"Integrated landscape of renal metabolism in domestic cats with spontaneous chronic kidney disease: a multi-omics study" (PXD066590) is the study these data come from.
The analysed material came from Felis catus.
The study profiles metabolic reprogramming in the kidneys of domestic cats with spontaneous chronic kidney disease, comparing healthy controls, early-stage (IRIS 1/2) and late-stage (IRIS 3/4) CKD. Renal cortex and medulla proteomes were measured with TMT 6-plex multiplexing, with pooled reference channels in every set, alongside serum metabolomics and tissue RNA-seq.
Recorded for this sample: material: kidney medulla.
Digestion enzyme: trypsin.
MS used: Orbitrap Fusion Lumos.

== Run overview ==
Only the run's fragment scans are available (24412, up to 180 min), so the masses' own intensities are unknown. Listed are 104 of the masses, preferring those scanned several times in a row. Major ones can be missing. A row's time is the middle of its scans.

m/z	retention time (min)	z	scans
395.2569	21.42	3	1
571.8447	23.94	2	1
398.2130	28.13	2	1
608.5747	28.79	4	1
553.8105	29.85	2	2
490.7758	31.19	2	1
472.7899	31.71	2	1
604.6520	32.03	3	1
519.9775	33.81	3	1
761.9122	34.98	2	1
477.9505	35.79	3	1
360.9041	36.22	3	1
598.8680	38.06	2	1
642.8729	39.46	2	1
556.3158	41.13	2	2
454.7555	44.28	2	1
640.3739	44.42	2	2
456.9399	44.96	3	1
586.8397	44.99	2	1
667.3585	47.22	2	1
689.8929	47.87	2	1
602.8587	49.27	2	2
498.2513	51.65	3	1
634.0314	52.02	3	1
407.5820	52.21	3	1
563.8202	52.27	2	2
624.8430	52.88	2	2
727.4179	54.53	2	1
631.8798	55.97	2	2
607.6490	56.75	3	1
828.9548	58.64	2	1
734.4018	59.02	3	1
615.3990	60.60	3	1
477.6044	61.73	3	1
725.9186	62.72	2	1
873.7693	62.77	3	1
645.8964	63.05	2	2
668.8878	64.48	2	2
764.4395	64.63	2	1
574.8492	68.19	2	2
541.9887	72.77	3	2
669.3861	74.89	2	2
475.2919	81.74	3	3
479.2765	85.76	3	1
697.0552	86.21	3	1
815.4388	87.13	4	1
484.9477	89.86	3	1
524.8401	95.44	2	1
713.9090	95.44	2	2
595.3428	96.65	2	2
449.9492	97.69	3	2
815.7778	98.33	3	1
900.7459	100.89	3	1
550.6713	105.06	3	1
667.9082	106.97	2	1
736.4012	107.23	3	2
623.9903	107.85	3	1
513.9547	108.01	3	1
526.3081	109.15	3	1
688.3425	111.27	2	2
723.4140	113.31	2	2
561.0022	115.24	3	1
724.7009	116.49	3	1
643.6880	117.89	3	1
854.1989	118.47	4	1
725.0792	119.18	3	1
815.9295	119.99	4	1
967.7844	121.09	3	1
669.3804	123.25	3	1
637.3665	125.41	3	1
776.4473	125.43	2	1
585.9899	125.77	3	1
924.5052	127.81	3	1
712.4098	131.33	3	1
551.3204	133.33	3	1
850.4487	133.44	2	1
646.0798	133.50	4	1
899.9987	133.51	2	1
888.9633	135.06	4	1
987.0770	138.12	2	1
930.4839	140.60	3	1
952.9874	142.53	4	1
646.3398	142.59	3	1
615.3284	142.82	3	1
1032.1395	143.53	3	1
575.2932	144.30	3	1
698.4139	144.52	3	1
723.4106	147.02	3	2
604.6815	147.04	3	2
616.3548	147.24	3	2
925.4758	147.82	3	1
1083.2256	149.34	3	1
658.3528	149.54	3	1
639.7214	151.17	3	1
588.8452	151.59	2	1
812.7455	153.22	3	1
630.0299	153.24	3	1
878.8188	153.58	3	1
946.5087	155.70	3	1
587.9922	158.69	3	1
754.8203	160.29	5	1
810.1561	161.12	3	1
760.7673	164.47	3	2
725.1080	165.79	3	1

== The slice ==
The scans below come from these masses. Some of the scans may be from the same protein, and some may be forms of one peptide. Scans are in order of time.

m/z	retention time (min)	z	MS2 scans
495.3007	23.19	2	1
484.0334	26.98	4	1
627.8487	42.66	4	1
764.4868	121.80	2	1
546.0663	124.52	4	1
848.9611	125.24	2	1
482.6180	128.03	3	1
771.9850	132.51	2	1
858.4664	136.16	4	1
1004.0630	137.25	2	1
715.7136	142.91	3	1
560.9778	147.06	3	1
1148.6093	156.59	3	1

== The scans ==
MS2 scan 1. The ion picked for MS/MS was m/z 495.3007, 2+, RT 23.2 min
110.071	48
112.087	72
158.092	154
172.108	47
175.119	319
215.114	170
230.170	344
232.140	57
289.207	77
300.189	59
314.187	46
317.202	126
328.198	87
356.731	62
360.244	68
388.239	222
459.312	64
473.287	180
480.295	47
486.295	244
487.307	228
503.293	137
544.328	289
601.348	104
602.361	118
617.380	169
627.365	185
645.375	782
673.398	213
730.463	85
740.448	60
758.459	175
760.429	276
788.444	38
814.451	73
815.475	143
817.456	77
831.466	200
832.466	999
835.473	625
Identified fragments: y1 +R 175.119; y2 +G 232.140; y5 +GTI 503.293; y6 +V 602.361; y7 +A 673.398; b1 +[TMT6plex]-S 317.202; b2 +A 388.239; b3 +V 487.307; b4 +G 544.328; b5 +T 645.375; b6 +I 758.459; b7 +G 815.475; y1-NH3 158.092; y2-NH3 215.114; y3-NH3 328.198; b5-H2O 627.365; b6-H2O 740.448; a1 289.207; a2 360.244; a3 459.312; a5 617.380; a6 730.463; prec-H2O²⁺ 486.295; immonium R-NH3 112.087; tag ion 230.170
Peptide matches:
1) [TMT6plex]-SAVGTIGR: very strong

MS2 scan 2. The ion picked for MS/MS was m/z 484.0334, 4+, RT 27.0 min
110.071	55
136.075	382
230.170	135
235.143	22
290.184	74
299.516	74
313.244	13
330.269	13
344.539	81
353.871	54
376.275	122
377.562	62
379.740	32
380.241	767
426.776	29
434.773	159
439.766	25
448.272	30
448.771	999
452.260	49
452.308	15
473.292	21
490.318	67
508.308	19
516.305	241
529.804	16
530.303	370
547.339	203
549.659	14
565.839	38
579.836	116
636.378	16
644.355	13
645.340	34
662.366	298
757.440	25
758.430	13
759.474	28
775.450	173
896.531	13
Identified fragments: y1 +K[TMT6plex] 376.275; y2 +N 490.318; y3 +G 547.339; y4 +N[Deamidated] 662.366; y5 +L 775.450; y9²⁺ 645.340; b3 +[TMT6plex]-K[TMT6plex]GD 759.474; b3²⁺ 380.241; b4 +H 896.531; b4²⁺ 448.771; b4³⁺ 299.516; b5²⁺ +Y 530.303; b5³⁺ 353.871; b6²⁺ +V 579.836; b7²⁺ +L 636.378; y2-NH3 473.292; y4-H2O 644.355; y5-NH3 758.430; b4-H2O²⁺ 439.766; immonium H 110.071; immonium Y 136.075; tag ion 230.170
Peptide matches:
1) [TMT6plex]-K[TMT6plex]GDHYVLN[Deamidated]GNK[TMT6plex]: very strong

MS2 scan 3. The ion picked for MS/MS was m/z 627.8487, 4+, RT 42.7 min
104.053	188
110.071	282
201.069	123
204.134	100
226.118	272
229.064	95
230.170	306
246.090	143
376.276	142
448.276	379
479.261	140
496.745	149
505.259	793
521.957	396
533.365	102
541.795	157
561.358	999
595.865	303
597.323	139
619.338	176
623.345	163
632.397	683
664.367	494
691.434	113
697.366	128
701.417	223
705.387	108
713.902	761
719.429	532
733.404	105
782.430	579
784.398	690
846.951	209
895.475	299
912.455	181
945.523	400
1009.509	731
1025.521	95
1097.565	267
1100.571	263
Identified fragments: y5 733.404; y10²⁺ 664.367; y11²⁺ +V 713.902; y12²⁺ +H 782.430; y12³⁺ 521.957; y13²⁺ +E 846.951; y14²⁺ +P 895.475; y14³⁺ 597.323; b2 +[TMT6plex]-AF 448.276; b3 +L 561.358; b4 +A 632.397; b5 +S 719.429; b7 +PE 945.523; b8²⁺ +H 541.795; y11-NH3²⁺ 705.387; b5-H2O 701.417; a3 533.365; a5 691.434; prec-H2O⁴⁺ 623.345; immonium H 110.071; tag ion 230.170
Peptide matches:
1) [TMT6plex]-AFLASPEHVNRPINGN[Deamidated]GK[TMT6plex]Q: moderate
2) [TMT6plex]-AFLASPEHVNRPINGNGK[TMT6plex]Q[Deamidated]: very weak
The fragments leave the site open.

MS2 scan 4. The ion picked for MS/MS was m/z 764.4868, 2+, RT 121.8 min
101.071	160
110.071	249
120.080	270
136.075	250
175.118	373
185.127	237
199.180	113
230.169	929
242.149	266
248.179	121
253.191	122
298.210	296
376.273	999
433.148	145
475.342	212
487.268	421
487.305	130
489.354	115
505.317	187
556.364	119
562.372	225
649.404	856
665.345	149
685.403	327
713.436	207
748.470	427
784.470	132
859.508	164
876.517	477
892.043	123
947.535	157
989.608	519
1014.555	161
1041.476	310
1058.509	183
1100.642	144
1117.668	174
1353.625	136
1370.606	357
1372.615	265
Identified fragments: y1 +K[TMT6plex] 376.273; y2 +V 475.342; y3 +S 562.372; y4 +S 649.404; y5 +V 748.470; y7 +LQ 989.608; y8 +Q 1117.668; b2 +LA 185.127; b3 +L 298.210; y6-NH3 859.508; y8-NH3 1100.642; immonium Q 101.071; tag ion 230.169
Peptide matches:
1) LALIQLQVSSVK[TMT6plex]: very strong

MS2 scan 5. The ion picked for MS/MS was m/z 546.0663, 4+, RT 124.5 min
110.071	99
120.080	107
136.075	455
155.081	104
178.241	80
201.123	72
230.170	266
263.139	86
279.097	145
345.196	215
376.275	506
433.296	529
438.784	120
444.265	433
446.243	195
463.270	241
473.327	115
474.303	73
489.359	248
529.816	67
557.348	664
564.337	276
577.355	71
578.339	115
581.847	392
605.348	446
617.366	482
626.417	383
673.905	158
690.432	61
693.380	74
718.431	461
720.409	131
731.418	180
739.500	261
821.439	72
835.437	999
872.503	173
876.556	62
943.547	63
Identified fragments: y1 +K[TMT6plex] 376.275; y2 +L 489.359; y3 +H 626.417; y4 +L 739.500; y5 +H 876.556; y5²⁺ 438.784; y6²⁺ +A 474.303; y8²⁺ +SQ 581.847; y9²⁺ +A 617.366; y10²⁺ +I 673.905; y11²⁺ +D 731.418; b1 +[TMT6plex]-D 345.196; b2 +V 444.265; b3 +I 557.348; b4 +Y 720.409; b5 +D 835.437; y7-NH3²⁺ 529.816; internal-YD 279.097; immonium H 110.071; immonium Y 136.075; tag ion 230.170
Peptide matches:
1) [TMT6plex]-DVIYDIASQAHLHLK[TMT6plex]: very strong

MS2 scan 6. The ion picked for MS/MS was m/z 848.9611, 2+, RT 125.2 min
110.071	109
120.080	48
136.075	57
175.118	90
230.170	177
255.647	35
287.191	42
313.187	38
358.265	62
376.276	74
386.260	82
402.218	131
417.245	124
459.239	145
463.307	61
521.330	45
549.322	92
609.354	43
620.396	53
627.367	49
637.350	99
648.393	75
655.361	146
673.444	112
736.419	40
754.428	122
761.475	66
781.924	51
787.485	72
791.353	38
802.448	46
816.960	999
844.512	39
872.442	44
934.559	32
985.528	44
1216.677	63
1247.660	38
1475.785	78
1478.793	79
Identified fragments: y1 +R 175.118; y3 +LE 417.245; b1 +[TMT6plex]-G 287.191; b2 +V 386.260; b3 +Y 549.322; b4 +V 648.393; b5 +L 761.475; y8-CH4SO 872.442; y9-CH4SO 985.528; y11-CH4SO 1247.660; b6-CH4SO 844.512; b10-CH4SO 1216.677; a2 358.265; a3 521.330; a4 620.396; prec-CH4SO²⁺ 816.960; immonium Y 136.075; tag ion 230.170
Peptide matches:
1) [TMT6plex]-GVYVLM[Oxidation]SGLDLER: very strong

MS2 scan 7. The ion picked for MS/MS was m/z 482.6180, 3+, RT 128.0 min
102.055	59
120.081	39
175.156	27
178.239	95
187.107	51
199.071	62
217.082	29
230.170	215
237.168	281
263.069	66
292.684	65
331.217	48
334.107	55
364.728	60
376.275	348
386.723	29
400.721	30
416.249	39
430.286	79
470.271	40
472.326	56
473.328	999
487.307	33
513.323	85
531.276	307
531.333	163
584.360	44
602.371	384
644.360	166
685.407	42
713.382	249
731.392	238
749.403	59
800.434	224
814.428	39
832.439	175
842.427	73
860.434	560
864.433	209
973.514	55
Identified fragments: y1 +K[TMT6plex] 376.275; y2 +P 473.328; y2²⁺ 237.168; b1 +[TMT6plex]-W 416.249; b2 +D 531.276; b3 +L 644.360; b4 +S 731.392; b5 +E 860.434; b6 +L 973.514; b4-H2O 713.382; b5-H2O 842.427; a5 832.439; internal-SE-H2O 199.071; internal-SE 217.082; immonium E 102.055; tag ion 230.170
Peptide matches:
1) [TMT6plex]-WDLSELPK[TMT6plex]: very strong

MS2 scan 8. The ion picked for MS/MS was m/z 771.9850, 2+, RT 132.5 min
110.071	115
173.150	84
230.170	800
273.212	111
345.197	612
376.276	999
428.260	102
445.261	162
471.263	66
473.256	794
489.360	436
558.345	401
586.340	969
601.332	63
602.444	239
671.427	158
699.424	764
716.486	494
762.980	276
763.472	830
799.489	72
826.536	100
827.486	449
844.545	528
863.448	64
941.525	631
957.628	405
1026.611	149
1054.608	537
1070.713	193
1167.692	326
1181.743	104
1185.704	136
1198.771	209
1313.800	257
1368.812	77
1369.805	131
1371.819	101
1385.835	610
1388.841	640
Identified fragments: y1 +K[TMT6plex] 376.276; y2 +L 489.360; y3 +L 602.444; y4 +N 716.486; y5 +Q 844.545; y6 +I 957.628; y7 +L 1070.713; y8 +Q 1198.771; b1 +[TMT6plex]-D 345.197; b2 +Q 473.256; b3 +L 586.340; b4 +I 699.424; b5 +Q 827.486; b6 +N 941.525; b7 +L 1054.608; b8 +L 1167.692; y8-NH3 1181.743; a2 445.261; a3 558.345; a4 671.427; a5 799.489; a7 1026.611; prec-H2O²⁺ 762.980; prec-NH3²⁺ 763.472; tag ion 230.170
Peptide matches:
1) [TMT6plex]-DQLIQNLLK[TMT6plex]: very strong

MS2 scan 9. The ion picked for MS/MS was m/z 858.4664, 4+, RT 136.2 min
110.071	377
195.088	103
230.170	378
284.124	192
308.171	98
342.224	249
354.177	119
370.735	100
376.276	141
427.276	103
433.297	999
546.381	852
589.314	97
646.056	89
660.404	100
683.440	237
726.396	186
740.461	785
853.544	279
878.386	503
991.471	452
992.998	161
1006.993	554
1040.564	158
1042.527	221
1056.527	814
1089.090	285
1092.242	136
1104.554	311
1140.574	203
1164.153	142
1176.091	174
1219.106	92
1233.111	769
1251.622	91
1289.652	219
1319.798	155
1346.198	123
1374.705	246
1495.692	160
Identified fragments: y1 +K[TMT6plex] 376.276; y2 +G 433.297; y3 +L 546.381; y4 +H 683.440; y4²⁺ 342.224; y5 +G 740.461; y5²⁺ 370.735; y6 +L 853.544; y6²⁺ 427.276; y11 1319.798; y11²⁺ 660.404; y14³⁺ +C[Carbamidomethyl]K[TMT6plex]V 646.056; y17²⁺ +FED 1164.153; b4 589.314; b6 +C[Carbamidomethyl]E 878.386; b7 +L 991.471; b8 +I 1104.554; b9 +F 1251.622; b11 +ED 1495.692; b13²⁺ +C[Carbamidomethyl]K[TMT6plex] 1006.993; b14²⁺ +V 1056.527; b16²⁺ +PA 1140.574; b17²⁺ +A 1176.091; b18²⁺ +N 1233.111; b19²⁺ +I 1289.652; b20²⁺ +L 1346.198; b21²⁺ +G 1374.705; internal-GH 195.088; internal-LGH 308.171; internal-PAAN 354.177; immonium H 110.071; tag ion 230.170
Peptide matches:
1) [TMT6plex]-GSNTC[Carbamidomethyl]ELIFEDC[Carbamidomethyl]K[TMT6plex]VPAANILGHLGK[TMT6plex]: very strong

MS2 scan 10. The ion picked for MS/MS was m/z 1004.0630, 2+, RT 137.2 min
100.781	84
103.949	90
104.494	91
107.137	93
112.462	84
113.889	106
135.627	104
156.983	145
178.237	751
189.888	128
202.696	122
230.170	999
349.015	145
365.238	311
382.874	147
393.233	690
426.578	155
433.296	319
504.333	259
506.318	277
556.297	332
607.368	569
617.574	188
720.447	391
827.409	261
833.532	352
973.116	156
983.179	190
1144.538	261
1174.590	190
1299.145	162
Identified fragments: y2 +GK[TMT6plex] 433.296; y3 +A 504.333; y8 1174.590; b1 +[TMT6plex]-Y 393.233; b2 +I 506.318; b3 +T 607.368; b4 +L 720.447; b5 +I 833.532; a1 365.238; tag ion 230.170
Peptide matches:
1) [TMT6plex]-YITLIYTNYEAGK[TMT6plex]: very strong

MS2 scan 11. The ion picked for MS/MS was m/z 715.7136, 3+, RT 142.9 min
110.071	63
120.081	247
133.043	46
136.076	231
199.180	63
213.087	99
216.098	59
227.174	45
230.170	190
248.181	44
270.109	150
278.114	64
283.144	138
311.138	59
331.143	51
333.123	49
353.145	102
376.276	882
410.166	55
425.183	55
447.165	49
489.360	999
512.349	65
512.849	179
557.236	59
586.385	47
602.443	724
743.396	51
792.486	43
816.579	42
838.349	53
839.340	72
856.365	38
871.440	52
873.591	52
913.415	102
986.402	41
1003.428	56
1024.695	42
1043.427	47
Identified fragments: y1 +K[TMT6plex] 376.276; y2 +I 489.360; y3 +L 602.443; y5 +TL 816.579; y6 +G 873.591; b2 +FY 311.138; b3 +N 425.183; b7 856.365; b8 +F 1003.428; b7-H2O 838.349; b7-NH3 839.340; b8-NH3 986.402; b9-NH3 1043.427; a2 283.144; internal-LL-CO 199.180; internal-PD 213.087; internal-NT 216.098; internal-LL 227.174; internal-GPD 270.109; internal-YN 278.114; internal-C[Carbamidomethyl]AV 331.143; internal-TC[Carbamidomethyl]A 333.123; internal-NTC[Carbamidomethyl]A 447.165; immonium F 120.081; immonium C(cam) 133.043; immonium Y 136.076; tag ion 230.170
Peptide matches:
1) FYNTC[Carbamidomethyl]AVFGPDGTLLIK[TMT6plex]: very strong

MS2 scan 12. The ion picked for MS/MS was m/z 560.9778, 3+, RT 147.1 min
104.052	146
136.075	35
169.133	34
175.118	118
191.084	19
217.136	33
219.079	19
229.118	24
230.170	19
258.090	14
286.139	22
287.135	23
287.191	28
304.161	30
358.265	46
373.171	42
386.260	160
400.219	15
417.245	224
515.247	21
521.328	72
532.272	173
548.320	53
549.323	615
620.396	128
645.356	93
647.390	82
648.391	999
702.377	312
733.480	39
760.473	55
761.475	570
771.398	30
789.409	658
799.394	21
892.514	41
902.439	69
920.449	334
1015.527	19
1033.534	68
Compared with scan 6, the neutral mass is about 16.00 Da lighter. Recurring here: that scan's b1, b2, b3, b4, b5, y1 and y3.
Identified fragments: y1 +R 175.118; y2 +E 304.161; y3 +L 417.245; y4 +D 532.272; y5 +L 645.356; y6 +G 702.377; y7 +S 789.409; y8 +M 920.449; y9 +L 1033.534; b1 +[TMT6plex]-G 287.191; b2 +V 386.260; b3 +Y 549.323; b4 +V 648.391; b5 +L 761.475; b6 +M 892.514; y2-NH3 287.135; y3-NH3 400.219; y4-NH3 515.247; y7-H2O 771.398; y8-H2O 902.439; y9-H2O 1015.527; a2 358.265; a3 521.328; a4 620.396; a5 733.480; internal-MS-CO 191.084; internal-MS 219.079; internal-LD 229.118; internal-GLD 286.139; internal-SGLD 373.171; immonium M 104.052; immonium Y 136.075; tag ion 230.170
Peptide matches:
1) [TMT6plex]-GVYVLMSGLDLER: very strong

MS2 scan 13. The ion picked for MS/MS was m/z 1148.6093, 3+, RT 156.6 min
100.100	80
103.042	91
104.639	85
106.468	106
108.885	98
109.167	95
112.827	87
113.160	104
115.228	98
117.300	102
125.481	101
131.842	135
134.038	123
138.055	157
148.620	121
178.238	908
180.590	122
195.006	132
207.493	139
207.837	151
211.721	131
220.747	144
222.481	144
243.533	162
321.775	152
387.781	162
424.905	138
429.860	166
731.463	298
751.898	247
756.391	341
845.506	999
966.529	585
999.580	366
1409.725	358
Identified fragments: y4 756.391; y6 +PI 966.529; y11 1409.725; b4 731.463; b5 +N 845.506; b7 +PG 999.580
Peptide matches:
1) [TMT6plex]-IIQFNPGPDQYFTLGLPTGSTPIGC[Carbamidomethyl]YK[TMT6plex] with an M+1 precursor: weak

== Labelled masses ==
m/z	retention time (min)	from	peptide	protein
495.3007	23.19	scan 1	[TMT6plex]-SAVGTIGR	Lipocalin/cytosolic fatty-acid binding domain-containing protein (A0ABI7VUI2)
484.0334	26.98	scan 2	[TMT6plex]-K[TMT6plex]GDHYVLN[Deamidated]GNK[TMT6plex]	IVD
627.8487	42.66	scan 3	[TMT6plex]-AFLASPEHVNRPINGN[Deamidated]GK[TMT6plex]Q (site uncertain)	GSTP1
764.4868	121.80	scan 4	LALIQLQVSSVK[TMT6plex]	NIT2
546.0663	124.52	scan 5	[TMT6plex]-DVIYDIASQAHLHLK[TMT6plex]	NDUFAF6
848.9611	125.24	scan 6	[TMT6plex]-GVYVLM[Oxidation]SGLDLER	IVD
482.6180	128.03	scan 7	[TMT6plex]-WDLSELPK[TMT6plex]	DDX17
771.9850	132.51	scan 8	[TMT6plex]-DQLIQNLLK[TMT6plex]	LDHA
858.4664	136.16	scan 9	[TMT6plex]-GSNTC[Carbamidomethyl]ELIFEDC[Carbamidomethyl]K[TMT6plex]VPAANILGHLGK[TMT6plex]	IVD
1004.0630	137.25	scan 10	[TMT6plex]-YITLIYTNYEAGK[TMT6plex]	GSTP1
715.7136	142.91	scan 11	FYNTC[Carbamidomethyl]AVFGPDGTLLIK[TMT6plex]	NIT2
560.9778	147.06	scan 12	[TMT6plex]-GVYVLMSGLDLER	IVD
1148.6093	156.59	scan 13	[TMT6plex]-IIQFNPGPDQYFTLGLPTGSTPIGC[Carbamidomethyl]YK[TMT6plex] with an M+1 precursor (uncertain)	GNPDA1, if the peptide is right

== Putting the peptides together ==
- Scans 2, 6, 9 and 12: 3 peptides of Isovaleryl-CoA dehydrogenase, mitochondrial (IVD, A0ABI7Y7Z3). These scans cover residues 189-199 and 253-290 of its 429 residues.
- Scans 3 and 10: 2 peptides of glutathione transferase (GSTP1, A0ABI7Z468). These scans cover residues 332-344 and 420-438 of its 438 residues.
- Scans 4 and 11: 2 peptides of Omega-amidase NIT2 (NIT2, A0ABI7X8I0). These scans cover residues 4-15 and 91-107 of its 274 residues.